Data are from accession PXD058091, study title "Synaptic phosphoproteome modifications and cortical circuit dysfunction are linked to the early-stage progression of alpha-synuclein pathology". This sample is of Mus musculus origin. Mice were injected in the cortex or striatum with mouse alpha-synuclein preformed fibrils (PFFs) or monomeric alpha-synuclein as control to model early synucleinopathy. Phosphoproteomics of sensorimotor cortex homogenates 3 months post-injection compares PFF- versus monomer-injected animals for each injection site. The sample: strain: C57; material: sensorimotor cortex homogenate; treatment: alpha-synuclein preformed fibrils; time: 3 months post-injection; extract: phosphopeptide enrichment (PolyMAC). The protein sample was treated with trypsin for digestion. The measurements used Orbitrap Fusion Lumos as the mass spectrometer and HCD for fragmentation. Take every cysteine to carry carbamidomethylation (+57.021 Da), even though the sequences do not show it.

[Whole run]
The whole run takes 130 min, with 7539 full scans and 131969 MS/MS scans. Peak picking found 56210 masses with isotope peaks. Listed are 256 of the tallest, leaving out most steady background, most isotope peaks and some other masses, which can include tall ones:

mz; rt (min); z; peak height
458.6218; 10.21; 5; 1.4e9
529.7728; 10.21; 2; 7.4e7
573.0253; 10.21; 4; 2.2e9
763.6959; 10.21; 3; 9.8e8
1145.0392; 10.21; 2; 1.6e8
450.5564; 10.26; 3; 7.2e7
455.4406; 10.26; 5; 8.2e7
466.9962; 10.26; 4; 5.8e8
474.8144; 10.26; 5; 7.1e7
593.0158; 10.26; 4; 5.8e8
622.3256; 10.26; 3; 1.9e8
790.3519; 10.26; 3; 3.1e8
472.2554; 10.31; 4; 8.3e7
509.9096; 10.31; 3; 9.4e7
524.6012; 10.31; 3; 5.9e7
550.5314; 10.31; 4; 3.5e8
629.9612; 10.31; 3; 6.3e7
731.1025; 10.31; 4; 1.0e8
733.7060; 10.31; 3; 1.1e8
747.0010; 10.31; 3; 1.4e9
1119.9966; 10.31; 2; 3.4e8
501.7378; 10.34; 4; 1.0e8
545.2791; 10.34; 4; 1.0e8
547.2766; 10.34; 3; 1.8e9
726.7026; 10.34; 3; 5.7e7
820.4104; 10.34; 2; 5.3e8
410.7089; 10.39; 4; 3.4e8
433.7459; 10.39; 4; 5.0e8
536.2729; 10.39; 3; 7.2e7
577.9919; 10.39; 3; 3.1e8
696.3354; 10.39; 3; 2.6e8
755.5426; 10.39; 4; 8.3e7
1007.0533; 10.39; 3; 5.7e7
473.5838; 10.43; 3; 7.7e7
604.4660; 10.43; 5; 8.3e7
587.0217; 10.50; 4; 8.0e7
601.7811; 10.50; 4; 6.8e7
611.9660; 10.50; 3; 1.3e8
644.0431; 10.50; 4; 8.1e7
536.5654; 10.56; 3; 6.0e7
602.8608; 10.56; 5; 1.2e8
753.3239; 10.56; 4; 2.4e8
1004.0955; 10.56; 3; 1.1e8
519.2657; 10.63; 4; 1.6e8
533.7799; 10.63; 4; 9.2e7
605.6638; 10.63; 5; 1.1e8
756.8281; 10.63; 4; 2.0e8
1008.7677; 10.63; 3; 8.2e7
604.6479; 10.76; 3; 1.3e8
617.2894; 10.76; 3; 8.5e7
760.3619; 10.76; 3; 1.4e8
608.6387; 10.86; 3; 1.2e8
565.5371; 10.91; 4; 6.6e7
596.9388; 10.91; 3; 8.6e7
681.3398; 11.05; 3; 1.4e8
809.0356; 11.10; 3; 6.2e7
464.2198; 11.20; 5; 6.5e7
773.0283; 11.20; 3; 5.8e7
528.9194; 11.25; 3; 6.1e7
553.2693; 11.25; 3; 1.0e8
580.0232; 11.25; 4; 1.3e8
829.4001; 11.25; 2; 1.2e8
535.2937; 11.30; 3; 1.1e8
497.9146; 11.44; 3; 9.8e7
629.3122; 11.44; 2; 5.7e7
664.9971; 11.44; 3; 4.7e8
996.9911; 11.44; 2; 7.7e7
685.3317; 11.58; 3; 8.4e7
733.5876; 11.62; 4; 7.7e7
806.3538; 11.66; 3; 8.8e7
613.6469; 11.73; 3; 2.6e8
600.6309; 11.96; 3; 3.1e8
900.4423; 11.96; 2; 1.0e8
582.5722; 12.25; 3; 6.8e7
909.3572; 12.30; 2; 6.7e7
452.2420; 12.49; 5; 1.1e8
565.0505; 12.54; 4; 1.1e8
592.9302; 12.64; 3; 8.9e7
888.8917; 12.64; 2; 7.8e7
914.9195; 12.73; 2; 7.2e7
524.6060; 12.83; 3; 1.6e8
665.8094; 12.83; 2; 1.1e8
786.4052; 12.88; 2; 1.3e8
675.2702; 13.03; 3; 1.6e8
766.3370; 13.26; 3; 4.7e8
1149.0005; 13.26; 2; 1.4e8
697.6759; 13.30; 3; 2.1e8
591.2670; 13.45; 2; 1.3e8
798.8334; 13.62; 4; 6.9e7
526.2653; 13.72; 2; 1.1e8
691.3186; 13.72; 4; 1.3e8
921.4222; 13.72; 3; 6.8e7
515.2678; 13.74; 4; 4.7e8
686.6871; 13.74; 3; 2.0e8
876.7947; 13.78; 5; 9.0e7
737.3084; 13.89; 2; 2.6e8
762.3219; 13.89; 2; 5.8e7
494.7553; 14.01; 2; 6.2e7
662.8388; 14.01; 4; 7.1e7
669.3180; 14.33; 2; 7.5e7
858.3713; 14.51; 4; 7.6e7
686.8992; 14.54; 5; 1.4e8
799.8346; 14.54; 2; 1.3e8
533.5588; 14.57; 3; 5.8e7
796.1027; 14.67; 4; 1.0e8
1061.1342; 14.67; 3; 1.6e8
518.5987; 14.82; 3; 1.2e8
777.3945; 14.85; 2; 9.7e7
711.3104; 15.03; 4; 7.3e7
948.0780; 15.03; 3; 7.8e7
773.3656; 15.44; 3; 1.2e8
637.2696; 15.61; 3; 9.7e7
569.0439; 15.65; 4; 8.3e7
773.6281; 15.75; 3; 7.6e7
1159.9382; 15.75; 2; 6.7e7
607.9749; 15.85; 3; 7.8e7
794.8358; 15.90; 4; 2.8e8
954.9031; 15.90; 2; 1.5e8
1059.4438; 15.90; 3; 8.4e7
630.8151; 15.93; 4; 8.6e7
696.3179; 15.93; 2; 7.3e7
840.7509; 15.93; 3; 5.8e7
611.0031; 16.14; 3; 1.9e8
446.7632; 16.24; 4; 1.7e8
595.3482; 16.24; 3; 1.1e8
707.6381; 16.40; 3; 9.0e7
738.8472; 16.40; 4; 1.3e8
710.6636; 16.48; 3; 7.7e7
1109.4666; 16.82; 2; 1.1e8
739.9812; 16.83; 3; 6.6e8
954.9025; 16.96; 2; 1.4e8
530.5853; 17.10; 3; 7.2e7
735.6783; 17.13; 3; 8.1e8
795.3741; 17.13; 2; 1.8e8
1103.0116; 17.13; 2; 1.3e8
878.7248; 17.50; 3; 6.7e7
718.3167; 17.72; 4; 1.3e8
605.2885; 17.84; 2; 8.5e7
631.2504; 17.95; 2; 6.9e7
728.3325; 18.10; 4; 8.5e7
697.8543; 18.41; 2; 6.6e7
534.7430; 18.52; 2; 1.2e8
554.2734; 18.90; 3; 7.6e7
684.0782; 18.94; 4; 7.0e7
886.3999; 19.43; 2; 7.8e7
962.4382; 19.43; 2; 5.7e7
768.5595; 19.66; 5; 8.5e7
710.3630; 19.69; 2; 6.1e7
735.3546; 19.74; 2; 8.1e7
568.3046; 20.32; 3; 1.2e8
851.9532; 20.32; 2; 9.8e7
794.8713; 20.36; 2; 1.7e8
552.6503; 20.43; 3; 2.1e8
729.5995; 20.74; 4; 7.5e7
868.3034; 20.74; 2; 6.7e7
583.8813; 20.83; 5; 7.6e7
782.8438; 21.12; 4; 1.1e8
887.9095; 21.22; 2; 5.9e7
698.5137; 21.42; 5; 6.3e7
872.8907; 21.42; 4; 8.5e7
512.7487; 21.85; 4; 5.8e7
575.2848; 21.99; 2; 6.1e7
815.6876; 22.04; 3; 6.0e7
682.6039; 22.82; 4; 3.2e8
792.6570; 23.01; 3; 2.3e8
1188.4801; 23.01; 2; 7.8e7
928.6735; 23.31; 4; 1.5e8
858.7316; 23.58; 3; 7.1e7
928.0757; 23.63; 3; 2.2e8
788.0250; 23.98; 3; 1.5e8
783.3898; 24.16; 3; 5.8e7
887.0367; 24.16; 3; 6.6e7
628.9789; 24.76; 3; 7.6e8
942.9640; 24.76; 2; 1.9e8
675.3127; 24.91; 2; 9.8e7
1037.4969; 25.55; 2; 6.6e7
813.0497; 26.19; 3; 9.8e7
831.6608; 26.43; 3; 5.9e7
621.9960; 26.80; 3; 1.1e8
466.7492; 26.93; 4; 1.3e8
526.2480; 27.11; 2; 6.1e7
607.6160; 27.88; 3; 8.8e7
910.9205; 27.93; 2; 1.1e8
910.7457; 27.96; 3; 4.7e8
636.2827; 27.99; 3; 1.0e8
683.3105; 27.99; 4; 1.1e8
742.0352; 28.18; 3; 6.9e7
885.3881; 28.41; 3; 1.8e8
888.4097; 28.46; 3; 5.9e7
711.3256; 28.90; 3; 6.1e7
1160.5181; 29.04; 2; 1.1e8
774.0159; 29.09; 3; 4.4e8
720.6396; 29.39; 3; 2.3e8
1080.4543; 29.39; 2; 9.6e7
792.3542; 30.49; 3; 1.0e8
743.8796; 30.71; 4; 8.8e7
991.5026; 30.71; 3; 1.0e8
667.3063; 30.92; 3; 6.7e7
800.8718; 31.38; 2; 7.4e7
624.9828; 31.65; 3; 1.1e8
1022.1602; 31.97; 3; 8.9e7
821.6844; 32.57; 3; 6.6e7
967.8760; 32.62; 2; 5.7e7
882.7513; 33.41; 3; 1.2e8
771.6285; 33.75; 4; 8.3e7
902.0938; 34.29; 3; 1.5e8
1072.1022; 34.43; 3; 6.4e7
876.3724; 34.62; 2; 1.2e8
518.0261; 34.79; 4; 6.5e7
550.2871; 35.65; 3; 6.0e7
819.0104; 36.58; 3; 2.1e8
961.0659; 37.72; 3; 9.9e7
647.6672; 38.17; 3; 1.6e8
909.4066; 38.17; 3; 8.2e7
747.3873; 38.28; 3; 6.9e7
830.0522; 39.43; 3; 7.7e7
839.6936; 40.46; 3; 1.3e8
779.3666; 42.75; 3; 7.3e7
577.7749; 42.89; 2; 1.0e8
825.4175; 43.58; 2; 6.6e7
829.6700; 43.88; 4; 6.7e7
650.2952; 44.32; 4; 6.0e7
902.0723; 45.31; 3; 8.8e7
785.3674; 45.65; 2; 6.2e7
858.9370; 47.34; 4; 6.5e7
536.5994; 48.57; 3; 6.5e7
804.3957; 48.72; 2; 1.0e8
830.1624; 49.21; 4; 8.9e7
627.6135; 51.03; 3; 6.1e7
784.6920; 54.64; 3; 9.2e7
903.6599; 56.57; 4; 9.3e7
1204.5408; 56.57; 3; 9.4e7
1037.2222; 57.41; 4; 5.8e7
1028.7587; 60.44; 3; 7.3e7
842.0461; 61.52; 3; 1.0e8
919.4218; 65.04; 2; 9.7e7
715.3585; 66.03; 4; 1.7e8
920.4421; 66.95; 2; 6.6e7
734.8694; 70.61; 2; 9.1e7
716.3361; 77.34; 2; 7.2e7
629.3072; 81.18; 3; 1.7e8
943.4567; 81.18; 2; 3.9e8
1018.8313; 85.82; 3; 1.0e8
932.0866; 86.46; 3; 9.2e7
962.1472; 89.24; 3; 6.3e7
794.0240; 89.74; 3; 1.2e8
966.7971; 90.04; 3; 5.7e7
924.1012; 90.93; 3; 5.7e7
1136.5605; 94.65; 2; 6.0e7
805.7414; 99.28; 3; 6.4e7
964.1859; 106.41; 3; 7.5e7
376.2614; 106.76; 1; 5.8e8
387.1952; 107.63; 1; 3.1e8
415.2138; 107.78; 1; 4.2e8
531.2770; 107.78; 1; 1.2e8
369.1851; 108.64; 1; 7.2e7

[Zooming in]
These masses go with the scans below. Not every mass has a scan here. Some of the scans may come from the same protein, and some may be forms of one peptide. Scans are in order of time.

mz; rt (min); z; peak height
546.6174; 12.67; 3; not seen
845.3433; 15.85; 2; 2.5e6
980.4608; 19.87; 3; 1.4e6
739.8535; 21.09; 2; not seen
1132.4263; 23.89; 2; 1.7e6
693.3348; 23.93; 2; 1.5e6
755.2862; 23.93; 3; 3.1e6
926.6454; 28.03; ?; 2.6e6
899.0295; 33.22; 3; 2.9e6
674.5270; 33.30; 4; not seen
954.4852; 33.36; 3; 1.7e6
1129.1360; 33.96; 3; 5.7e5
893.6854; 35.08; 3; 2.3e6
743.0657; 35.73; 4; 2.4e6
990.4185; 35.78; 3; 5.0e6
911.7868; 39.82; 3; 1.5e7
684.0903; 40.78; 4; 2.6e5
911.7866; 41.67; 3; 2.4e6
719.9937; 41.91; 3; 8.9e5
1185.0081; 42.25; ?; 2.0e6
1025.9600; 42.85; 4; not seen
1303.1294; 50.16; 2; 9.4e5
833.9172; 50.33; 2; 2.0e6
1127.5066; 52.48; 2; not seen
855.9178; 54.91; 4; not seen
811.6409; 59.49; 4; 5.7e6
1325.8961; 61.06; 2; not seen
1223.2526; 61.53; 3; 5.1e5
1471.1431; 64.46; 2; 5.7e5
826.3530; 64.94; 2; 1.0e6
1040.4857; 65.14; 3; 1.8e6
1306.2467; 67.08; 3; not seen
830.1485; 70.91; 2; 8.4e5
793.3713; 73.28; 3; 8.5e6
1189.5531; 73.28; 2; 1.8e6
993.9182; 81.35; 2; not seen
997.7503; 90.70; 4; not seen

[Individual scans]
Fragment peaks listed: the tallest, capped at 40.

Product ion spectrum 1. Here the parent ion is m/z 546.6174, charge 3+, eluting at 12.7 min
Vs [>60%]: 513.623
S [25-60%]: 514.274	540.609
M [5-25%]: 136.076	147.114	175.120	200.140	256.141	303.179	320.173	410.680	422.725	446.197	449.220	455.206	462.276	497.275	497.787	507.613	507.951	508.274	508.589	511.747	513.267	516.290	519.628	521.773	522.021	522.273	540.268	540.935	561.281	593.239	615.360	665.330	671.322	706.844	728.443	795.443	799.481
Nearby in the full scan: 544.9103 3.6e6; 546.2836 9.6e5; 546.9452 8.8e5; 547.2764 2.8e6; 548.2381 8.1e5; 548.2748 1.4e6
Assignments:
y_1: 175.120
b_4-H3PO4²⁺: 256.141
y_2: 303.179
b_5-H3PO4²⁺: 320.173
b_6-H2O²⁺: 410.680
b_7-H2O²⁺: 446.197
b_7²⁺: 455.206
b_8²⁺: 511.747
precursor-H3PO4³⁺: 513.623
y_4: 516.290
precursor-NH3³⁺: 540.609
b_9²⁺: 561.281
y_5: 615.360
y_6: 728.443
y_7: 799.481
Assignment: RRES(ph)QTALVVNQR selected as M+1
ID confidence: 0.85
Protein: Transmembrane protein 100 (Tmem100, Q9CQG9)

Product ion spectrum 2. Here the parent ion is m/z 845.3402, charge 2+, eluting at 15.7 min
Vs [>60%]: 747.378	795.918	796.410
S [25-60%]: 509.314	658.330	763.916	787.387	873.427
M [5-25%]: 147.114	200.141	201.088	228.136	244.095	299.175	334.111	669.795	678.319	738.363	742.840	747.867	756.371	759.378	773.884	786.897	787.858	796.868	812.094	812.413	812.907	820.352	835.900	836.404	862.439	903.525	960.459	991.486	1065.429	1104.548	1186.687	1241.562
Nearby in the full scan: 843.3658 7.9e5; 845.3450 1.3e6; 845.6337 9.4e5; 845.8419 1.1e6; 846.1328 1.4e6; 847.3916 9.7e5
Assignments:
y_2-H2O: 201.088
b_6: 658.330
b_7: 759.378
b_8: 873.427
b_9: 960.459
Assignment: KPDSMVTNSS(ph)TENEA
ID confidence: 0.60
Not ruled out: KPDSMVTNSST(ph)ENEA (confidence 0.20); KPDSMVTNS(ph)STENEA (confidence 0.10)
Positional isomers that this scan does not fully resolve.
Protein: Cytoplasmic dynein 1 light intermediate chain 2 (Dync1li2, Q6PDL0)

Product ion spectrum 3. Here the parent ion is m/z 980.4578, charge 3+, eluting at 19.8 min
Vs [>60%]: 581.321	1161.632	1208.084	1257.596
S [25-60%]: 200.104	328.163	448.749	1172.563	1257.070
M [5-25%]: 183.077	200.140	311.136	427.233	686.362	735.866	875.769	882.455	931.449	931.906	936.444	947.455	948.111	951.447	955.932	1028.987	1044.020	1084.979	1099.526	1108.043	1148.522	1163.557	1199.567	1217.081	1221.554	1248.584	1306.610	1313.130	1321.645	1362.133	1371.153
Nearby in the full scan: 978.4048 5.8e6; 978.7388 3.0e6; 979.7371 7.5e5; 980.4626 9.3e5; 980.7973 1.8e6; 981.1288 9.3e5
Assignments:
b_2-NH3: 183.077
b_2: 200.104
b_3-NH3: 311.136
b_3: 328.163
b_4: 427.233
y_7²⁺: 448.749
y_10²⁺: 581.321
y_19-H3PO4²⁺: 1044.020
y_20-H3PO4²⁺: 1108.043
y_20-NH3²⁺: 1148.522
y_10: 1161.632
y_21-H3PO4²⁺: 1172.563
y_22-H3PO4²⁺: 1208.084
y_21²⁺: 1221.554
y_22²⁺: 1257.070
y_23²⁺: 1306.610
y_24-H3PO4²⁺: 1321.645
y_24-NH3²⁺: 1362.133
Assignment: AQQVAEQQSQQEQGGT(ph)PPAPHSPFRR
ID confidence: 0.45
Not ruled out: AQQVAEQQS(ph)QQEQGGTPPAPHSPFRR (confidence 0.40)
Positional isomers that this scan does not fully resolve.
Protein: Rho GTPase-activating protein 33 (Arhgap33, Q80YF9)

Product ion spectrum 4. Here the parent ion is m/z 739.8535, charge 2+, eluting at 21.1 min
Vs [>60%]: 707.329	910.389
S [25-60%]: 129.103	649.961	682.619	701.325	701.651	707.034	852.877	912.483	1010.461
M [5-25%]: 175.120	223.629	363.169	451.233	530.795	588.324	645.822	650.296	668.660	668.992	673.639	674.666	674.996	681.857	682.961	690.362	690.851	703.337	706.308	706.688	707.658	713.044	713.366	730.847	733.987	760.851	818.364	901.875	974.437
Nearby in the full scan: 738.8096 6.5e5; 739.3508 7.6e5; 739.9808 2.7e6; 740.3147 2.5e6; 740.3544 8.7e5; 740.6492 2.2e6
Assignments:
y_1-H2O: 129.103
b_6-H2O: 451.233
y_6: 588.324
precursor-H3PO4²⁺: 690.851
precursor-H2O²⁺: 730.847
y_10-H3PO4: 912.483
y_10: 1010.461
Assignment: GGPASVPSAS(ph)PGTSVK
ID confidence: 0.40
Not ruled out: GGPASVPSASPGTS(ph)VK (confidence 0.10); GGPASVPS(ph)ASPGTSVK (confidence 0.05)
Positional isomers that this scan does not fully resolve.
Protein: Cytoplasmic dynein 1 light intermediate chain 2 (Dync1li2, Q6PDL0), if the peptide is right

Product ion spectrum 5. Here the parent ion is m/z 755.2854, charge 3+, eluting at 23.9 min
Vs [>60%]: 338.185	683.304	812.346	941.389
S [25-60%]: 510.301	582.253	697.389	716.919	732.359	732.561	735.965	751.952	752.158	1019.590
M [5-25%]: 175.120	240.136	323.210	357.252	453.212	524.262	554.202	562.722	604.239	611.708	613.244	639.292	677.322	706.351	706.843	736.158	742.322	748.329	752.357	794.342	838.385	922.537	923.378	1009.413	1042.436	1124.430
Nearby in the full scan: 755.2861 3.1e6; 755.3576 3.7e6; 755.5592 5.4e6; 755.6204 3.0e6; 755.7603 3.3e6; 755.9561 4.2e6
Assignments:
y_1: 175.120
b_2: 240.136
y_2: 338.185
y_3: 453.212
b_4: 524.262
b_10-H3PO4²⁺: 562.722
y_4: 582.253
b_10²⁺: 611.708
b_11-H3PO4²⁺: 613.244
b_5: 639.292
y_5: 683.304
y_6-H2O: 794.342
y_6: 812.346
y_7-H2O: 923.378
y_7: 941.389
b_9-H3PO4: 1009.413
y_8: 1042.436
b_10-H3PO4: 1124.430
Assignment: (pyro)-QKFHDS(ph)EGDDTEETEDYR
ID confidence: 0.99
Protein: Bcl-2-associated transcription factor 1 (Bclaf1, Q8K019)

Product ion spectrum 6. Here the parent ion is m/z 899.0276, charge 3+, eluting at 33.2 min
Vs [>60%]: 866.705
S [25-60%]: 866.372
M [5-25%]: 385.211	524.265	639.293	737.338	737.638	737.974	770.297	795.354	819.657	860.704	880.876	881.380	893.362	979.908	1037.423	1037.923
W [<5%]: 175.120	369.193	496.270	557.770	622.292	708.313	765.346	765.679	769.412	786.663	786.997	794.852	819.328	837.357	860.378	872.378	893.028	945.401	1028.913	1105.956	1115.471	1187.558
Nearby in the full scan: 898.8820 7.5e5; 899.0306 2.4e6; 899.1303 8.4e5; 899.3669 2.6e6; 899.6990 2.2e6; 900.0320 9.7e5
Relative to scan 5, this peptide measures about 431.23 Da heavier. The peaks in common include that scan's b_4, b_5 and y_1. Shifted by that mass: that scan's y_2 to 769.412 (y_5 here).
Assignments:
y_1: 175.120
b_3-H2O: 369.193
y_5²⁺: 385.211
a_4: 496.270
b_4: 524.265
y_8²⁺: 557.770
y_9²⁺: 622.292
b_5: 639.293
b_6-H3PO4: 708.313
y_11²⁺: 737.338
y_5: 769.412
y_18³⁺: 770.297
y_12²⁺: 794.852
y_12²⁺ M+1: 795.354
b_7-H3PO4: 837.357
precursor-H3PO4³⁺: 866.372
precursor-H3PO4³⁺ M+1: 866.705
y_14²⁺: 880.876
y_14²⁺ M+1: 881.380
precursor-H2O³⁺: 893.028
precursor-NH3³⁺: 893.362
y_15²⁺: 945.401
y_16-H3PO4²⁺: 979.908
y_17-H3PO4²⁺: 1037.423
y_17-H3PO4²⁺ M+1: 1037.923
y_18-H3PO4²⁺: 1105.956
Assignment: (pyro)-QKFHDS(ph)EGDDTEETEDYRQFR
ID confidence: 0.99
Protein: Bcl-2-associated transcription factor 1 (Bclaf1, Q8K019)

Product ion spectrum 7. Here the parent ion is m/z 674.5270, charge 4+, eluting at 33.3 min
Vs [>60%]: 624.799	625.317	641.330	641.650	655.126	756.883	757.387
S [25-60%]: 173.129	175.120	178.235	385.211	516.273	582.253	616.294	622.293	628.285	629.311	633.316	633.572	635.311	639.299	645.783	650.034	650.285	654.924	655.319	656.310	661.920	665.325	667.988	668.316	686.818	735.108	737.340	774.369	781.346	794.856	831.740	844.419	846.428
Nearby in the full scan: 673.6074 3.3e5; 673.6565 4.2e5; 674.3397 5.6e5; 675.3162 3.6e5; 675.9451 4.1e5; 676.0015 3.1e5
The same neutral mass as scan 6, at another charge and at about the same time. Recurring here: that scan's b_5, y_1, y_5²⁺, y_9²⁺, y_11²⁺ and y_12²⁺.
Assignments:
y_1: 175.120
y_5²⁺: 385.211
y_9²⁺: 622.293
b_5: 639.299
precursor-H3PO4⁴⁺: 650.034
precursor-H3PO4⁴⁺ M+1: 650.285
y_10²⁺: 686.818
y_11²⁺: 737.340
y_12²⁺: 794.856
Assignment: (pyro)-QKFHDS(ph)EGDDTEETEDYRQFR
ID confidence: 0.90
Protein: Bcl-2-associated transcription factor 1 (Bclaf1, Q8K019)

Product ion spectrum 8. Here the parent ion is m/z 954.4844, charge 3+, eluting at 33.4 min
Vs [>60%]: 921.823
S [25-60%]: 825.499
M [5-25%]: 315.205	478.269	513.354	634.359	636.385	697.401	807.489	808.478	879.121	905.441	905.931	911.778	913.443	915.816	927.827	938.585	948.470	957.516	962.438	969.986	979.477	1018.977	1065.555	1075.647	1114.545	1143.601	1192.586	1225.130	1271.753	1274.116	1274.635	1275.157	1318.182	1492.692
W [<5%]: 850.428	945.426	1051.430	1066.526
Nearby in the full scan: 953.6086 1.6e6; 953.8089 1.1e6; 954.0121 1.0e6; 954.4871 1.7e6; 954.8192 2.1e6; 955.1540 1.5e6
Assignments:
b_3: 315.205
b_4: 478.269
y_4: 513.354
b_6: 634.359
y_11²⁺: 636.385
y_7-H2O: 807.489
y_7-NH3: 808.478
y_7: 825.499
b_8: 850.428
b_17-H3PO4²⁺: 913.443
precursor-H3PO4³⁺: 921.823
y_8: 938.585
precursor-H2O³⁺: 948.470
y_17-H3PO4²⁺: 957.516
b_17²⁺: 962.438
b_18-H3PO4²⁺: 969.986
b_9: 979.477
b_18²⁺: 1018.977
y_19-H3PO4²⁺: 1065.555
y_9: 1075.647
y_19²⁺: 1114.545
y_21-H3PO4²⁺: 1143.601
y_21²⁺: 1192.586
y_22-H3PO4²⁺: 1225.130
y_11: 1271.753
y_22²⁺: 1274.116
y_24-H3PO4²⁺: 1318.182
b_14-H3PO4: 1492.692
Assignment: KSVYGVTDETQSQS(ph)PVHIPSQPIRK
ID confidence: 0.65
Not ruled out: KSVYGVTDETQS(ph)QSPVHIPSQPIRK (confidence 0.15); KSVYGVTDET(ph)QSQSPVHIPSQPIRK (confidence 0.10)
Positional isomers that this scan does not fully resolve.
Protein: Regulator of G-protein signaling 6 (Rgs6, Q9Z2H2)

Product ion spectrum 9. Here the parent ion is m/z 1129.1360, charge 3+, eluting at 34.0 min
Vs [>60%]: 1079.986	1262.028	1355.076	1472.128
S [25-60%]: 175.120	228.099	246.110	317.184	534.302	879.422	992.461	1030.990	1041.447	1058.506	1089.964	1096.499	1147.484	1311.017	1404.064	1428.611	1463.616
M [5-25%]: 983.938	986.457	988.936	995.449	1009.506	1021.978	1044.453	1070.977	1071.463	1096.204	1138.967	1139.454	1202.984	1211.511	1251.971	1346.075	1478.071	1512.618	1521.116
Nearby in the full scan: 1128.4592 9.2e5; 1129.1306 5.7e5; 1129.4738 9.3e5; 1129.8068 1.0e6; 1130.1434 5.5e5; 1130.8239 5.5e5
Assignments:
y_1: 175.120
b_3-H2O: 228.099
b_3: 246.110
y_5: 534.302
y_8: 879.422
y_17-H3PO4²⁺: 988.936
y_19-H3PO4²⁺: 1089.964
b_20-H3PO4²⁺: 1147.484
y_21-H3PO4²⁺: 1211.511
y_22-H3PO4²⁺: 1262.028
y_22²⁺: 1311.017
y_23-H3PO4²⁺: 1355.076
y_23²⁺: 1404.064
y_24-H3PO4²⁺: 1428.611
y_25-H3PO4²⁺: 1472.128
y_25²⁺: 1521.116
Assignment: STGVSFWTQDSDENEQERQS(ph)DTEDGSSKR
ID confidence: 0.85
Protein: Protein phosphatase 1 regulatory subunit 12A (Ppp1r12a, Q9DBR7)

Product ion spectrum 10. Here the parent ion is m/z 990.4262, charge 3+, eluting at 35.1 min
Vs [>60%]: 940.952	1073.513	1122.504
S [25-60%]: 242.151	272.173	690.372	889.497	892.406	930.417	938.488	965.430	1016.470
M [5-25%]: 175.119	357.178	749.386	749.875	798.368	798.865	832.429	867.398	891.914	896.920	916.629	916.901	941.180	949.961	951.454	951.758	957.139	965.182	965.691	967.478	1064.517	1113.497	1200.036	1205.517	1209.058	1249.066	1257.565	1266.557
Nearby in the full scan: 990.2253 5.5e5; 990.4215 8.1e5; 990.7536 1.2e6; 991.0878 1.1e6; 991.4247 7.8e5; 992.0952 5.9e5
Assignments:
y_1: 175.119
b_2: 242.151
y_2: 272.173
b_3: 357.178
y_6: 690.372
y_18-H3PO4²⁺: 967.478
y_18²⁺: 1016.470
y_20-H3PO4²⁺: 1073.513
y_20-H2O²⁺: 1113.497
y_20²⁺: 1122.504
Assignment: LQDS(ph)SDPDTGSEEEVSSRLS(ph)PPHSPR
ID confidence: 0.35
Not ruled out: LQDSS(ph)DPDTGSEEEVSSRLS(ph)PPHSPR (confidence 0.20); LQDS(ph)SDPDTGS(ph)EEEVSSRLSPPHSPR (confidence 0.05); LQDS(ph)SDPDTGSEEEVSS(ph)RLSPPHSPR (confidence 0.05)
Positional isomers that this scan does not fully resolve.
Protein: Rho guanine nucleotide exchange factor 2 (Arhgef2, Q60875), if the peptide is right

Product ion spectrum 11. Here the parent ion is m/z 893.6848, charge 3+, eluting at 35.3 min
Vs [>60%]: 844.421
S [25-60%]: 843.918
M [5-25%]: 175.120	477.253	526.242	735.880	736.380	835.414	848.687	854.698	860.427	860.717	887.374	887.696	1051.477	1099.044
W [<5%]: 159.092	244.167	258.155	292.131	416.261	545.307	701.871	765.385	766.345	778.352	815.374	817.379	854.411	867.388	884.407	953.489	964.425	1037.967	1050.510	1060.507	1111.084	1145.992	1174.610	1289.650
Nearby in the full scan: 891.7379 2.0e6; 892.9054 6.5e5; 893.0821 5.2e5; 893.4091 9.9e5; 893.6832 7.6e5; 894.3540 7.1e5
Assignments: none
Assignment: not identified

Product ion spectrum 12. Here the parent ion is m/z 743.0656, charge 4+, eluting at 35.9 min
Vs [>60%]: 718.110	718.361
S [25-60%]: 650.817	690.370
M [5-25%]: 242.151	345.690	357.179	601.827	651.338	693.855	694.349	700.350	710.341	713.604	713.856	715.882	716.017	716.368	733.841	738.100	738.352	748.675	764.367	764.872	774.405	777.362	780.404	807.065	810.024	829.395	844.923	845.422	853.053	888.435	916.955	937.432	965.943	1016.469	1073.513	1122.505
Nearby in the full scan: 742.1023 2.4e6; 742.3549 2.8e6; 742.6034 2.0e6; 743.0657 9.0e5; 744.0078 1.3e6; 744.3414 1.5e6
Assignments:
b_2: 242.151
y_6²⁺: 345.690
b_3: 357.179
y_11-H3PO4²⁺: 601.827
y_11²⁺: 650.817
y_6: 690.370
y_12²⁺: 700.350
y_13-H3PO4²⁺: 715.882
y_20³⁺: 748.675
y_13²⁺: 764.872
y_14-H3PO4²⁺: 780.404
y_14²⁺: 829.395
y_15-H3PO4²⁺: 844.923
y_15-H3PO4²⁺ M+1: 845.422
y_16-H3PO4²⁺: 888.435
y_17-H3PO4²⁺: 916.955
y_16²⁺: 937.432
y_17²⁺: 965.943
y_18²⁺: 1016.469
y_20-H3PO4²⁺: 1073.513
y_20²⁺: 1122.505
Assignment: LQDS(ph)SDPDTGSEEEVSSRLS(ph)PPHSPR
ID confidence: 0.35
Not ruled out: LQDSS(ph)DPDTGSEEEVSSRLS(ph)PPHSPR (confidence 0.30); LQDS(ph)SDPDTGSEEEVSS(ph)RLSPPHSPR (confidence 0.05); LQDSS(ph)DPDTGSEEEVSS(ph)RLSPPHSPR (confidence 0.05)
Positional isomers that this scan does not fully resolve.
Protein: Rho guanine nucleotide exchange factor 2 (Arhgef2, Q60875), if the peptide is right

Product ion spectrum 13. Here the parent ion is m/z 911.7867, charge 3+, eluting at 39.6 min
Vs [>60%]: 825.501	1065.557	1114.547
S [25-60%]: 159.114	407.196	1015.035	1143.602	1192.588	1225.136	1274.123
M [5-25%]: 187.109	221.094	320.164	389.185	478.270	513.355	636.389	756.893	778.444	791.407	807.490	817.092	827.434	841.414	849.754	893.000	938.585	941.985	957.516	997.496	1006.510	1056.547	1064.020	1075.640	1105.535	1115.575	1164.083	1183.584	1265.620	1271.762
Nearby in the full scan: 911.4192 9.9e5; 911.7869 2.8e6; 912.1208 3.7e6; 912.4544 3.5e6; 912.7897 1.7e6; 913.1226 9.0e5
Assignments:
a_2: 159.114
b_2: 187.109
internal YG: 221.094
internal VYG: 320.164
b_4-H2O: 389.185
b_4: 407.196
y_4: 513.355
y_11²⁺: 636.389
y_14-H3PO4²⁺: 778.444
y_7-H2O: 807.490
y_7: 825.501
y_14²⁺: 827.434
y_22³⁺: 849.754
y_16-H3PO4²⁺: 893.000
y_8: 938.585
y_16²⁺: 941.985
y_17-H3PO4²⁺: 957.516
y_17-H2O²⁺: 997.496
y_17²⁺: 1006.510
y_18-H3PO4²⁺: 1015.035
y_18²⁺: 1064.020
y_19-H3PO4²⁺: 1065.557
y_9: 1075.640
y_19-H2O²⁺: 1105.535
y_19²⁺: 1114.547
y_21-H3PO4²⁺: 1143.602
y_20²⁺: 1164.083
y_21-H2O²⁺: 1183.584
y_21²⁺: 1192.588
y_22-H3PO4²⁺: 1225.136
y_22-NH3²⁺: 1265.620
y_11: 1271.762
y_22²⁺: 1274.123
Assignment: SVYGVTDETQSQS(ph)PVHIPSQPIRK
ID confidence: 0.80
Not ruled out: SVYGVTDETQS(ph)QSPVHIPSQPIRK (confidence 0.20)
Positional isomers that this scan does not fully resolve.
Protein: Regulator of G-protein signaling 6 (Rgs6, Q9Z2H2)

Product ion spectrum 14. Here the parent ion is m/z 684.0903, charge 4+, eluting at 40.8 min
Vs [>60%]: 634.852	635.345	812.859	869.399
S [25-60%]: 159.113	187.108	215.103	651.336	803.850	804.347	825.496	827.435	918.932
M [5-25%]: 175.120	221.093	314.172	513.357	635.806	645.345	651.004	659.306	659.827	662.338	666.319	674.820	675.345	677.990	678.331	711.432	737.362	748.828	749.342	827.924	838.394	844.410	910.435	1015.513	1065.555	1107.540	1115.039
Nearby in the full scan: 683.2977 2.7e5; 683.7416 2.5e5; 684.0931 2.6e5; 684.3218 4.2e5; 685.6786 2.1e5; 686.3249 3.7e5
Assignments:
a_2: 159.113
b_2: 187.108
y_4: 513.357
y_7: 825.496
y_14²⁺: 827.435
y_19-H3PO4²⁺: 1065.555
Assignment: SVYGVTDETQSQS(ph)PVHIPSQPIRK
ID confidence: 0.45
Not ruled out: SVYGVTDETQS(ph)QSPVHIPSQPIRK (confidence 0.10)
Positional isomers that this scan does not fully resolve.
Protein: Regulator of G-protein signaling 6 (Rgs6, Q9Z2H2), if the peptide is right

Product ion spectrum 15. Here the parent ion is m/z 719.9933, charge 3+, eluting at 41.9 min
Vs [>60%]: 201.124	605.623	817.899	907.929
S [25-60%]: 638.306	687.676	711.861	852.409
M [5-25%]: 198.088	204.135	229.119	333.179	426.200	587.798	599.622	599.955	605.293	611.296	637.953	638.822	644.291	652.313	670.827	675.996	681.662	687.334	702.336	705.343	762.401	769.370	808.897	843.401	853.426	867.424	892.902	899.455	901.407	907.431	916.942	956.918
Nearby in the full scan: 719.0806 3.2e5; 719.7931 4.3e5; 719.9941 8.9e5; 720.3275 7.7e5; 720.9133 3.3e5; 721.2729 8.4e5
Assignments:
a_2: 201.124
y_2: 204.135
b_2: 229.119
y_3: 333.179
b_4-H3PO4: 426.200
y_11²⁺: 587.798
precursor-H3PO4³⁺: 687.334
y_13²⁺: 711.861
y_7: 762.401
y_14²⁺: 769.370
y_15-H2O²⁺: 808.897
y_15²⁺: 817.899
y_16-H3PO4²⁺: 852.409
y_8: 899.455
y_16²⁺: 901.407
y_17-NH3²⁺: 956.918
Assignment: DLQS(ph)PDFTAGFHSDKVEGK
ID confidence: 0.99
Protein: Inhibitor of Bruton tyrosine kinase (Ibtk, Q6ZPR6)

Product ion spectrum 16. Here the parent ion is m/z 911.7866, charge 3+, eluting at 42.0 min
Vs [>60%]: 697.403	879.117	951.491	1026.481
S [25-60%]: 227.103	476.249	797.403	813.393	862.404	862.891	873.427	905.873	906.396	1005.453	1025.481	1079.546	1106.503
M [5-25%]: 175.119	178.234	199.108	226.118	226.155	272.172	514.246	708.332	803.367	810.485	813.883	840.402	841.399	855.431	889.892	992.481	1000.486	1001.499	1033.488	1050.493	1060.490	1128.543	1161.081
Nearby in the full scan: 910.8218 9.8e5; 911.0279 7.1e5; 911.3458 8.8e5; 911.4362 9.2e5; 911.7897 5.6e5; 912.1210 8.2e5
Assignments:
y_1: 175.119
b_2-NH3: 199.108
y_6: 697.403
y_7: 810.485
precursor-H3PO4³⁺: 879.117
y_18-H3PO4²⁺: 1001.499
y_18²⁺: 1050.493
y_20-H3PO4²⁺: 1079.546
y_20²⁺: 1128.543
y_21-H3PO4²⁺: 1161.081
Assignment: KSVYGVTDETQSQS(ph)PVHIPSQPIR
ID confidence: 0.70
Not ruled out: KSVYGVTDETQS(ph)QSPVHIPSQPIR (confidence 0.10)
Positional isomers that this scan does not fully resolve.
Protein: Regulator of G-protein signaling 6 (Rgs6, Q9Z2H2)

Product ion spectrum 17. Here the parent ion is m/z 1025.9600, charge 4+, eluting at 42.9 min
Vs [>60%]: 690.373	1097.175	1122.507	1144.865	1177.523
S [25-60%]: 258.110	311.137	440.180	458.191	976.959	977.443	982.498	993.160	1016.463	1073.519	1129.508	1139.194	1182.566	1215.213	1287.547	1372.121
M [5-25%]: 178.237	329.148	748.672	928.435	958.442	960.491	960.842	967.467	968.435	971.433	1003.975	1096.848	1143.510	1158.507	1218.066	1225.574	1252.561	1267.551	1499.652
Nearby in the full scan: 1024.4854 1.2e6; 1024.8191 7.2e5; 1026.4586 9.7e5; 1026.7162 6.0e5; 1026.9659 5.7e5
Assignments:
internal QE: 258.110
b_3-H2O: 311.137
b_3: 329.148
b_4-H2O: 440.180
b_4: 458.191
y_6: 690.373
y_20³⁺: 748.672
y_16-H2O²⁺: 928.435
y_18-H3PO4²⁺: 967.467
y_18²⁺: 1016.463
y_20-H3PO4²⁺: 1073.519
y_20²⁺: 1122.507
y_30³⁺: 1129.508
y_31³⁺: 1158.507
y_32³⁺: 1177.523
y_33³⁺: 1215.213
y_23-H3PO4²⁺: 1218.066
Assignment: EAQELGSPEDRLQDSSDPDTGSEEEVSSRLS(ph)PPHSPR
ID confidence: 0.55
Not ruled out: EAQELGSPEDRLQDSSDPDTGS(ph)EEEVSSRLSPPHSPR (confidence 0.10); EAQELGSPEDRLQDSSDPDTGSEEEVS(ph)SRLSPPHSPR (confidence 0.10); EAQELGSPEDRLQDSSDPDTGSEEEVSS(ph)RLSPPHSPR (confidence 0.05)
Positional isomers that this scan does not fully resolve.
Protein: Rho guanine nucleotide exchange factor 2 (Arhgef2, Q60875)

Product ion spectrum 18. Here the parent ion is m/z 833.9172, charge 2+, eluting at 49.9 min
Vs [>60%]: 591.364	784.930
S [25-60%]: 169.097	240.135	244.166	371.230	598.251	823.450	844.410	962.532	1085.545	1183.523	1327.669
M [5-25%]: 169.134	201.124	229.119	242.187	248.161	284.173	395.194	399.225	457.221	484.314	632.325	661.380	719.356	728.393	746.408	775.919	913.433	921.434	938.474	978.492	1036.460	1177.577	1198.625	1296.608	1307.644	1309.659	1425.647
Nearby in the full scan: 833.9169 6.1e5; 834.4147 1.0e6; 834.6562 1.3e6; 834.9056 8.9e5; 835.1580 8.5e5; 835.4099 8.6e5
Assignments:
b_2: 242.187
y_2: 284.173
b_3: 371.230
b_4: 484.314
y_5: 591.364
b_6: 746.408
precursor-H3PO4²⁺: 784.930
y_7-H3PO4: 823.450
y_7: 921.434
y_8-H3PO4: 938.474
b_8-H3PO4: 978.492
y_8: 1036.460
y_9-H3PO4: 1085.545
y_9: 1183.523
y_10-H3PO4: 1198.625
y_10: 1296.608
y_11-H3PO4: 1327.669
y_11: 1425.647
Assignment: LKELFDYS(ph)PPLHK
ID confidence: 0.99
Protein: Bcl-2-associated transcription factor 1 (Bclaf1, Q8K019)

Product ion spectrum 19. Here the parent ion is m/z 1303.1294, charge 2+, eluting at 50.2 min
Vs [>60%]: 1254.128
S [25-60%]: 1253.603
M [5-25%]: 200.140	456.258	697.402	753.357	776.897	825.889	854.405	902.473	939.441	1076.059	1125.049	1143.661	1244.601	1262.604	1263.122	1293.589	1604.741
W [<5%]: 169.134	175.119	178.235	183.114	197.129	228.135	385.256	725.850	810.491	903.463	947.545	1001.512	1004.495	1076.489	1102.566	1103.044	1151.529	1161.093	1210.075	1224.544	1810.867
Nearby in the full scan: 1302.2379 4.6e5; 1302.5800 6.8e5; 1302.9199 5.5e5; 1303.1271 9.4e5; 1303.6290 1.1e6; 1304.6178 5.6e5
Assignments:
internal PV-CO: 169.134
y_1: 175.119
internal PV: 197.129
y_3: 385.256
y_6: 697.402
y_7: 810.491
y_8: 947.545
y_18-H3PO4²⁺: 1001.512
y_10: 1143.661
y_21-H3PO4²⁺: 1161.093
y_21²⁺: 1210.075
precursor-H3PO4²⁺: 1254.128
b_17-H3PO4: 1810.867
Assignment: SVYGVTDETQSQS(ph)PVHIPSQPIR
ID confidence: 0.50
Not ruled out: SVYGVT(ph)DETQSQSPVHIPSQPIR (confidence 0.20); SVYGVTDETQS(ph)QSPVHIPSQPIR (confidence 0.10)
Positional isomers that this scan does not fully resolve.
Protein: Regulator of G-protein signaling 6 (Rgs6, Q9Z2H2)

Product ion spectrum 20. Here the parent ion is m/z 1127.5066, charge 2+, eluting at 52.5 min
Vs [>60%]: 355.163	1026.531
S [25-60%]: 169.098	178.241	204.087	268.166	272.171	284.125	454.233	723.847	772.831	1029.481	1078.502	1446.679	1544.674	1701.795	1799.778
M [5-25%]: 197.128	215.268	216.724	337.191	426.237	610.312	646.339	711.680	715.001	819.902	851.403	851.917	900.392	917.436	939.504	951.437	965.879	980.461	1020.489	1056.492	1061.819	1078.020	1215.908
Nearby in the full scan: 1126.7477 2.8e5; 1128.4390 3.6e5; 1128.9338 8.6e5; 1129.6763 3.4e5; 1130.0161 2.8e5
Assignments:
internal AP: 169.098
internal VP: 197.128
internal PAV: 268.166
b_3: 284.125
b_4: 355.163
a_5: 426.237
b_5: 454.233
y_14-H3PO4²⁺: 723.847
y_14²⁺: 772.831
y_17-H3PO4²⁺: 851.403
y_17²⁺: 900.392
precursor-H3PO4²⁺: 1078.020
y_14-H3PO4: 1446.679
y_14: 1544.674
y_17-H3PO4: 1701.795
y_17: 1799.778
Assignment: DAPAVPSAPPSYEEATS(ph)GEGLK selected as M+1
ID confidence: 0.30
Not ruled out: DAPAVPSAPPSYEEAT(ph)SGEGLK selected as M+1 (confidence 0.15); DAPAVPSAPPS(ph)YEEATSGEGLK selected as M+1 (confidence 0.15)
Positional isomers that this scan does not fully resolve.
Protein: Protein lifeguard 2 (Faim2, Q8K097), if the peptide is right

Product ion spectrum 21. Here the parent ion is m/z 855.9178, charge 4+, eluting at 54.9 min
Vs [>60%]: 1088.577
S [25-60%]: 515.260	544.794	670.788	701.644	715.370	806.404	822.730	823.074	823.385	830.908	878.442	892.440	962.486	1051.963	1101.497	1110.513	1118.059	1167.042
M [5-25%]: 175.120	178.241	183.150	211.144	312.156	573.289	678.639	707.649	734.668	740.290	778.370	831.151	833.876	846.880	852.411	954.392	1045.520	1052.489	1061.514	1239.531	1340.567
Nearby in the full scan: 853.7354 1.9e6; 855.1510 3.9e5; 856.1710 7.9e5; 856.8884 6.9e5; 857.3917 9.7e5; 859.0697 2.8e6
Assignments:
y_1: 175.120
internal LP-CO: 183.150
internal LP: 211.144
y_5: 515.260
y_10²⁺: 544.794
b_20³⁺: 678.639
b_21³⁺: 707.649
y_7: 715.370
b_23³⁺: 778.370
y_8: 878.442
b_21-H2O²⁺: 1051.963
b_22-H3PO4²⁺: 1061.514
y_10: 1088.577
b_22-H2O²⁺: 1101.497
b_22²⁺: 1110.513
b_23-H3PO4²⁺: 1118.059
b_23²⁺: 1167.042
Assignment: KAS(ph)NPAGSGPNHHAPQLSSDSVLPLYSLGPGER
ID confidence: 0.30
Not ruled out: KASNPAGS(ph)GPNHHAPQLSSDSVLPLYSLGPGER (confidence 0.25); KASNPAGSGPNHHAPQLS(ph)SDSVLPLYSLGPGER (confidence 0.15); KASNPAGSGPNHHAPQLSS(ph)DSVLPLYSLGPGER (confidence 0.15)
Positional isomers that this scan does not fully resolve.
Protein: Adenylate cyclase type 8 (Adcy8, P97490)

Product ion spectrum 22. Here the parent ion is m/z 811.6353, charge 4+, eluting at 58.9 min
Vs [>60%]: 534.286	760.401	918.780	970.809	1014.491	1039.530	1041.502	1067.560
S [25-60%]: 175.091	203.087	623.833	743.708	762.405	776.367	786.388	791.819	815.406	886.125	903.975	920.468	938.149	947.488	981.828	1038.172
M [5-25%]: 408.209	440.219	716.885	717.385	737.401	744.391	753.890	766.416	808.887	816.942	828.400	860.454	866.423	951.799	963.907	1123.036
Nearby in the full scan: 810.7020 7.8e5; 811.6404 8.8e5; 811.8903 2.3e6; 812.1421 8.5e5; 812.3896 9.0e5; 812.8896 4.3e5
Assignments:
a_2: 175.091
b_2: 203.087
y_13²⁺: 623.833
y_15²⁺: 716.885
y_15²⁺ M+1: 717.385
y_16²⁺: 760.401
y_17²⁺: 816.942
y_25³⁺: 828.400
y_18²⁺: 860.454
y_19²⁺: 903.975
y_28³⁺: 918.780
y_20²⁺: 947.488
y_29³⁺: 951.799
y_30³⁺: 970.809
y_31³⁺: 1014.491
y_32³⁺: 1038.172
y_22²⁺: 1039.530
y_23²⁺: 1123.036
Assignment: MAMGVSALTHS(ph)PSSSSISSVSSVASSVGGRPSR
ID confidence: 0.75
Not ruled out: MAMGVS(ph)ALTHSPSSSSISSVSSVASSVGGRPSR (confidence 0.10)
Positional isomers that this scan does not fully resolve.
Protein: CAP-Gly domain-containing linker protein 2 (Clip2, Q9Z0H8)

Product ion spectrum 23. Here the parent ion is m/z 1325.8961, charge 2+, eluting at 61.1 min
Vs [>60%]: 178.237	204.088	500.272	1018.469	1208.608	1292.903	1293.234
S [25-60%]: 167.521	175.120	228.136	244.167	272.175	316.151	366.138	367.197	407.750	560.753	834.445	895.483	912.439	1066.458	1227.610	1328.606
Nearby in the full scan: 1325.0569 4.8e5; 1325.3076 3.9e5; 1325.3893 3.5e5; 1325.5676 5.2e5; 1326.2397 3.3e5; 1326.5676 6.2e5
Assignments: none
Assignment: no reliable match

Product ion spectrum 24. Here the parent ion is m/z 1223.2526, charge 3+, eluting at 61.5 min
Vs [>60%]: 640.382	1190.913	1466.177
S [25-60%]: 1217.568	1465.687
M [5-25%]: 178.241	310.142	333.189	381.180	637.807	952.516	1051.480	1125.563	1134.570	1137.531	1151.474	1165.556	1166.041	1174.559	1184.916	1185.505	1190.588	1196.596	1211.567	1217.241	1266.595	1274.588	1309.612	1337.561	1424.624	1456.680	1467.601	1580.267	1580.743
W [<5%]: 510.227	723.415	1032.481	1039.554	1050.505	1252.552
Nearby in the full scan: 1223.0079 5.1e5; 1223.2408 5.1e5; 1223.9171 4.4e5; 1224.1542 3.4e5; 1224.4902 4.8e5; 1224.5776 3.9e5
Assignments:
b_3: 310.142
y_3: 333.189
b_4: 381.180
b_5: 510.227
y_12²⁺: 637.807
y_6: 640.382
y_7-H3PO4: 723.415
y_10-H3PO4: 952.516
y_10-H2O: 1032.481
y_11-H3PO4: 1039.554
y_10: 1050.505
y_11: 1137.531
b_12: 1151.474
precursor-H3PO4³⁺: 1190.588
precursor-H3PO4³⁺ M+1: 1190.913
precursor-H2O³⁺: 1217.241
precursor-NH3³⁺: 1217.568
y_12: 1274.588
b_26²⁺: 1309.612
b_14: 1337.561
y_14-H2O: 1456.680
b_30-H3PO4²⁺: 1465.687
b_30-H3PO4²⁺ M+1: 1466.177
Assignment: (pyro)-QPTAEGSGSDTHSVESLTAQNLSLHSGTAT(ph)PPLTGR
ID confidence: 0.85
Protein: CAP-Gly domain-containing linker protein 2 (Clip2, Q9Z0H8)

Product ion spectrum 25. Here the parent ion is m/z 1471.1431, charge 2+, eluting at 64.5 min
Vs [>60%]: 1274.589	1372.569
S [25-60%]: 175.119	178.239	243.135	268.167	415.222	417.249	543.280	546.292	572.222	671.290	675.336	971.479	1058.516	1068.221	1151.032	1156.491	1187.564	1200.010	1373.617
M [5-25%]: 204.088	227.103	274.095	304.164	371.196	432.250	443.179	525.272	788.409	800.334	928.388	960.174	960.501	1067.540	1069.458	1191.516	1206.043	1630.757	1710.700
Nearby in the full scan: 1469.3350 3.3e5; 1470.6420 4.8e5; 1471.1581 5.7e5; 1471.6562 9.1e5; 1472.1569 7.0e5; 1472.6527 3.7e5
Assignments:
y_1: 175.119
internal PE: 227.103
internal LE: 243.135
b_3-H2O: 268.167
y_2: 304.164
internal LEQ: 371.196
b_4: 415.222
y_3: 417.249
internal PETD: 443.179
b_5-H2O: 525.272
b_5: 543.280
y_4: 546.292
internal PETDE: 572.222
internal PETDEV: 671.290
y_5: 675.336
y_6: 788.409
y_8-H3PO4: 971.479
y_9-H3PO4: 1058.516
y_8: 1069.458
y_20-H3PO4²⁺: 1151.032
y_9: 1156.491
y_10-H3PO4: 1187.564
y_20-NH3²⁺: 1191.516
y_20²⁺: 1200.010
y_11-H3PO4: 1274.589
y_11: 1372.569
y_14-H3PO4: 1630.757
y_14-H2O: 1710.700
Assignment: ATLEQPETDEVEQVSESNS(ph)IEELER
ID confidence: 0.90
Protein: STE20-like serine/threonine-protein kinase (Slk, O54988)

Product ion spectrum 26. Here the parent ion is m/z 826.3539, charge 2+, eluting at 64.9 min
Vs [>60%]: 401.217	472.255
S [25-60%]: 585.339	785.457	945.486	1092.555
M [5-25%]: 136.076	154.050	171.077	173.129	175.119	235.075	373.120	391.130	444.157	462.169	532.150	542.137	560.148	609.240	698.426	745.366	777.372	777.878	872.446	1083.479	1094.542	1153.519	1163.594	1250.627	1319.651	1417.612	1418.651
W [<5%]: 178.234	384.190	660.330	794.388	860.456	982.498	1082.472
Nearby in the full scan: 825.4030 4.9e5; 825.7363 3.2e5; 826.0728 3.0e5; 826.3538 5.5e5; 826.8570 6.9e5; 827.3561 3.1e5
Assignments:
b_2-CH4SO: 171.077
y_1: 175.119
b_2: 235.075
y_3-NH3: 384.190
b_4-H3PO4: 391.130
y_3: 401.217
b_5-H3PO4: 462.169
y_4: 472.255
a_5: 532.150
b_5-H2O: 542.137
b_5: 560.148
y_5: 585.339
b_6-H3PO4: 609.240
y_12-H3PO4²⁺: 660.330
y_6: 698.426
y_7: 785.457
y_8: 945.486
b_10-H3PO4: 1082.472
b_10-H3PO4 M+1: 1083.479
y_9: 1092.555
y_10: 1163.594
y_11: 1250.627
y_12-H3PO4: 1319.651
Assignment: SM(ox)S(ph)SAFCSLLAPER
ID confidence: 0.95
Protein: Ras and Rab interactor 1 (Rin1, Q921Q7)

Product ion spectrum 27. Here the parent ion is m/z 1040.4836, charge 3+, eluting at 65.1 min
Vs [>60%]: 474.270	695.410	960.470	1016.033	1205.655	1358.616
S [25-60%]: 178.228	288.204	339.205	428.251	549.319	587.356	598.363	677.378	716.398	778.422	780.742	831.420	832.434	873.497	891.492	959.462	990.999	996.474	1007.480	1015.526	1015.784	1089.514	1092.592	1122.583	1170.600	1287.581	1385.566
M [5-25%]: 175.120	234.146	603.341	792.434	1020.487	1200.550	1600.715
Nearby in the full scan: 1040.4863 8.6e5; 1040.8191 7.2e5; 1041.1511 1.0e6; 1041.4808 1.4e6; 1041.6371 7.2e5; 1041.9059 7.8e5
Assignments:
y_1: 175.120
y_2: 288.204
internal ISNL: 428.251
y_4: 474.270
b_5: 549.319
y_5: 587.356
b_11²⁺: 603.341
b_6: 677.378
y_6: 716.398
b_7: 778.422
y_7: 831.420
b_15²⁺: 832.434
b_8-H2O: 873.497
y_8: 960.470
y_9: 1089.514
b_10: 1092.592
y_10-H2O: 1200.550
b_11: 1205.655
y_11-H3PO4: 1287.581
y_12-H3PO4: 1358.616
y_11: 1385.566
y_14-H3PO4: 1600.715
Assignment: AVQHLQTISNLSENQAS(ph)EEEDELGELR
ID confidence: 0.99
Protein: Protein phosphatase 1 regulatory subunit 1B (Ppp1r1b, Q60829)

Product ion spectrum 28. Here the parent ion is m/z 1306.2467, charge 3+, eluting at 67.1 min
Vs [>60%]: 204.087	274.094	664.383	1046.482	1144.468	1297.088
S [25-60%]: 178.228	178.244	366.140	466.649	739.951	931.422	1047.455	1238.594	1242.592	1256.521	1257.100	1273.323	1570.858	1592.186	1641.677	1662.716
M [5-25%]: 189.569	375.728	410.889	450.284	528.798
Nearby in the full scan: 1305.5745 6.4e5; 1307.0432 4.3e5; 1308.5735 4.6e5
Assignments: none
Assignment: none found

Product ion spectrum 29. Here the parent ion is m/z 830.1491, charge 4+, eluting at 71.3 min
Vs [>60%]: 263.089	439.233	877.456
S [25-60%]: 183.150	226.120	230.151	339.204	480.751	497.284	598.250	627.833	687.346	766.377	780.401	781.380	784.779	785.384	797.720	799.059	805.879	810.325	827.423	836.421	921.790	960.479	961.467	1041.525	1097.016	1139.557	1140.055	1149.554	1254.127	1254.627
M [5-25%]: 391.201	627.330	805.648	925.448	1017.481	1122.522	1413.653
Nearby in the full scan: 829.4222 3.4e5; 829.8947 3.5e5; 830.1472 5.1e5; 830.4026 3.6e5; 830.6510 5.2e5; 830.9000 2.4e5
Assignments: none
Assignment: no reliable match

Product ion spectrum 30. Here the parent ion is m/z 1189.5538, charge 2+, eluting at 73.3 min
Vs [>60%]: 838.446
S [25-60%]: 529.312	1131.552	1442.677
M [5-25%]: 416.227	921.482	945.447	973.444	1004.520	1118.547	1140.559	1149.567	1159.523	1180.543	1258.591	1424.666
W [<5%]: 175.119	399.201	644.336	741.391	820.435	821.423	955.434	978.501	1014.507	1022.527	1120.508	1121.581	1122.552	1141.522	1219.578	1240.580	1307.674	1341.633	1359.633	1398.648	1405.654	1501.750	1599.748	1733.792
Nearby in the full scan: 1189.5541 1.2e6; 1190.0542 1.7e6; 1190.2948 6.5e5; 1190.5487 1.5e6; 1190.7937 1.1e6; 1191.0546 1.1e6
Assignments:
y_1: 175.119
y_4-NH3: 399.201
y_4: 416.227
y_5: 529.312
y_6: 644.336
y_7: 741.391
y_8-H2O: 820.435
y_8-NH3: 821.423
y_8: 838.446
y_9-H3PO4: 921.482
a_10: 945.447
b_10-H2O: 955.434
b_10: 973.444
y_10-H3PO4: 1022.527
y_10: 1120.508
precursor-H3PO4²⁺: 1140.559
b_11-H2O: 1141.522
b_11: 1159.523
precursor-H2O²⁺: 1180.543
y_11: 1219.578
b_12-H2O: 1240.580
b_12: 1258.591
y_12-H3PO4: 1307.674
b_13-H2O: 1341.633
b_13: 1359.633
y_12: 1405.654
b_14-H3PO4: 1442.677
y_14-H3PO4: 1501.750
y_14: 1599.748
Assignment: SFGSGTELGHWVTT(ph)PPDIPGSR
ID confidence: 0.99
Protein: Mitochondrial outer membrane protein SLC25A46 (Slc25a46, Q9CQS4)

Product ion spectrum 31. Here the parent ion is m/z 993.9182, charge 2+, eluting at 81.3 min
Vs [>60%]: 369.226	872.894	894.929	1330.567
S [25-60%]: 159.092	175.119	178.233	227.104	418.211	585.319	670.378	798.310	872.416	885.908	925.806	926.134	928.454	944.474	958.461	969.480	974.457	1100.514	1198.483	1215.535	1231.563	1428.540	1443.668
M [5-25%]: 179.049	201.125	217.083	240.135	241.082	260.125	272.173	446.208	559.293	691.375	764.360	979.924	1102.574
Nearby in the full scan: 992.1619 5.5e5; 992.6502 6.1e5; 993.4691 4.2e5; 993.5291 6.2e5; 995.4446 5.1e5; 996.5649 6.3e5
Assignments:
immonium W: 159.092
y_1: 175.119
b_3: 260.125
y_2: 272.173
y_3: 369.226
a_4: 418.211
b_4: 446.208
b_5: 559.293
y_5-H3PO4: 585.319
y_8-H3PO4: 928.454
y_10-H3PO4: 1100.514
y_10: 1198.483
y_11-H3PO4: 1215.535
y_12-H3PO4: 1330.567
y_12: 1428.540
Assignment: TSAWLDDGDDLDFS(ph)PPR
ID confidence: 0.99
Protein: Rho GTPase-activating protein 33 (Arhgap33, Q80YF9)

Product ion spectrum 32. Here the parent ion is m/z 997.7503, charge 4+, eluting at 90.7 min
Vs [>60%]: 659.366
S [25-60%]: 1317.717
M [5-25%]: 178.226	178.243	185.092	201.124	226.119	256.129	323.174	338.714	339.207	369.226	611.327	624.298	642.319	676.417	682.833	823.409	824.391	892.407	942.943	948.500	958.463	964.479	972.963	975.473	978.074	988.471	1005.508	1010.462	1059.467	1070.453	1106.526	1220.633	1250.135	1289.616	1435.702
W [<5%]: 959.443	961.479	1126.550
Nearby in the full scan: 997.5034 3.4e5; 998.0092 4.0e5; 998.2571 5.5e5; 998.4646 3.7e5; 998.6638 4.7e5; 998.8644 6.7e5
Assignments:
internal PS: 185.092
internal SI: 201.124
internal SAP: 256.129
y_6²⁺: 338.714
y_3: 369.226
y_13²⁺: 659.366
y_6: 676.417
b_11-H2O: 1126.550
b_12-H2O: 1289.616
y_13: 1317.717
b_14: 1435.702
Assignment: GFGPSILQNETYGAILSGS(ph)PPSSQSIPPSTTSAPPLPPR selected as M+2
ID confidence: 0.30
Not ruled out: GFGPSILQNETYGAILS(ph)GSPPSSQSIPPSTTSAPPLPPR selected as M+2 (confidence 0.05); GFGPSILQNETYGAILSGSPPSS(ph)QSIPPSTTSAPPLPPR selected as M+2 (confidence 0.05); GFGPSILQNETYGAILSGSPPS(ph)SQSIPPSTTSAPPLPPR selected as M+2 (confidence 0.05)
Positional isomers that this scan does not fully resolve.
Protein: Arf-GAP with SH3 domain, ANK repeat and PH domain-containing protein 2 (Asap2, Q7SIG6), if the peptide is right

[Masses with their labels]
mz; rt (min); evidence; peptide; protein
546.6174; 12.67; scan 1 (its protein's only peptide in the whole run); RRES(ph)QTALVVNQR selected as M+1; Tmem100 (rests on one peptide)
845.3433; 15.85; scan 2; KPDSMVTNSS(ph)TENEA (site uncertain); Dync1li2
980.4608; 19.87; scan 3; AQQVAEQQSQQEQGGT(ph)PPAPHSPFRR (site uncertain); Arhgap33
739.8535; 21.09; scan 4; GGPASVPSAS(ph)PGTSVK (only a guess); Dync1li2, if the peptide is right
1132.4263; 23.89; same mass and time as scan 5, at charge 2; (pyro)-QKFHDS(ph)EGDDTEETEDYR; Bclaf1
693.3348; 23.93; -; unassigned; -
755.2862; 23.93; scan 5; (pyro)-QKFHDS(ph)EGDDTEETEDYR; Bclaf1
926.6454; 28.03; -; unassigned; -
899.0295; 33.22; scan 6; (pyro)-QKFHDS(ph)EGDDTEETEDYRQFR; Bclaf1
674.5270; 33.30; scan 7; (pyro)-QKFHDS(ph)EGDDTEETEDYRQFR; Bclaf1
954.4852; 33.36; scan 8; KSVYGVTDETQSQS(ph)PVHIPSQPIRK (site uncertain); Rgs6
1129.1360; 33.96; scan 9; STGVSFWTQDSDENEQERQS(ph)DTEDGSSKR; Ppp1r12a
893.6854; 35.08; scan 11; unassigned; -
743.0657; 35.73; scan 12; LQDS(ph)SDPDTGSEEEVSSRLS(ph)PPHSPR (only a guess); Arhgef2, if the peptide is right
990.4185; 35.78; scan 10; LQDS(ph)SDPDTGSEEEVSSRLS(ph)PPHSPR (only a guess); Arhgef2, if the peptide is right
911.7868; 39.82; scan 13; SVYGVTDETQSQS(ph)PVHIPSQPIRK (site uncertain); Rgs6
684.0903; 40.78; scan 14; SVYGVTDETQSQS(ph)PVHIPSQPIRK (only a guess); Rgs6, if the peptide is right
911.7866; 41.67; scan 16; KSVYGVTDETQSQS(ph)PVHIPSQPIR (site uncertain); Rgs6
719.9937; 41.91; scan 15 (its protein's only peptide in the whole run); DLQS(ph)PDFTAGFHSDKVEGK; Ibtk (rests on one peptide)
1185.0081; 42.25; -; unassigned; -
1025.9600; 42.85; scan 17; EAQELGSPEDRLQDSSDPDTGSEEEVSSRLS(ph)PPHSPR (site uncertain); Arhgef2
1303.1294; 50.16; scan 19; SVYGVTDETQSQS(ph)PVHIPSQPIR (site uncertain); Rgs6
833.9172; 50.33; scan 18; LKELFDYS(ph)PPLHK; Bclaf1
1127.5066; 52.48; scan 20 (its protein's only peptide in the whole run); DAPAVPSAPPSYEEATS(ph)GEGLK selected as M+1 (only a guess); Faim2, if the peptide is right (rests on one peptide)
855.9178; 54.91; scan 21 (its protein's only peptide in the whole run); KAS(ph)NPAGSGPNHHAPQLSSDSVLPLYSLGPGER (site uncertain); Adcy8 (rests on one peptide)
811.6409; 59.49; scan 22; MAMGVSALTHS(ph)PSSSSISSVSSVASSVGGRPSR (site uncertain); Clip2
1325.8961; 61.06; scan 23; unassigned; -
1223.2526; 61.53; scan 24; (pyro)-QPTAEGSGSDTHSVESLTAQNLSLHSGTAT(ph)PPLTGR; Clip2
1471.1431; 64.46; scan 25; ATLEQPETDEVEQVSESNS(ph)IEELER; Slk
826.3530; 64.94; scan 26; SM(ox)S(ph)SAFCSLLAPER; Rin1
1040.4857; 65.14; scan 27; AVQHLQTISNLSENQAS(ph)EEEDELGELR; Ppp1r1b
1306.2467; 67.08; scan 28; unassigned; -
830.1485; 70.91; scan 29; unassigned; -
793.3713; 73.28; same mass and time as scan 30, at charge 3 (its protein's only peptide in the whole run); SFGSGTELGHWVTT(ph)PPDIPGSR; Slc25a46 (rests on one peptide)
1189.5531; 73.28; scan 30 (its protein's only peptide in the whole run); SFGSGTELGHWVTT(ph)PPDIPGSR; Slc25a46 (rests on one peptide)
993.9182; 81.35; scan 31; TSAWLDDGDDLDFS(ph)PPR; Arhgap33
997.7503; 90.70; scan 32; GFGPSILQNETYGAILSGS(ph)PPSSQSIPPSTTSAPPLPPR selected as M+2 (only a guess); Asap2, if the peptide is right

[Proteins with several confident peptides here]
- Scans 3 and 31: 2 peptides of Rho GTPase-activating protein 33 (Arhgap33, Q80YF9). These scans cover residues 736-752 and 928-953 of its 1305 residues.
- Scans 5, 6, 7 and 18: 3 peptides of Bcl-2-associated transcription factor 1 (Bclaf1, Q8K019). These scans cover residues 390-410 and 503-515 of its 919 residues.
- Scans 8, 13, 16 and 19: 4 peptides of Regulator of G-protein signaling 6 (Rgs6, Q9Z2H2). These scans cover residues 231-255 of its 472 residues. Scan 14 may belong here too.
- Scans 22 and 24: 2 peptides of CAP-Gly domain-containing linker protein 2 (Clip2, Q9Z0H8). These scans cover residues 149-184 and 305-337 of its 1047 residues.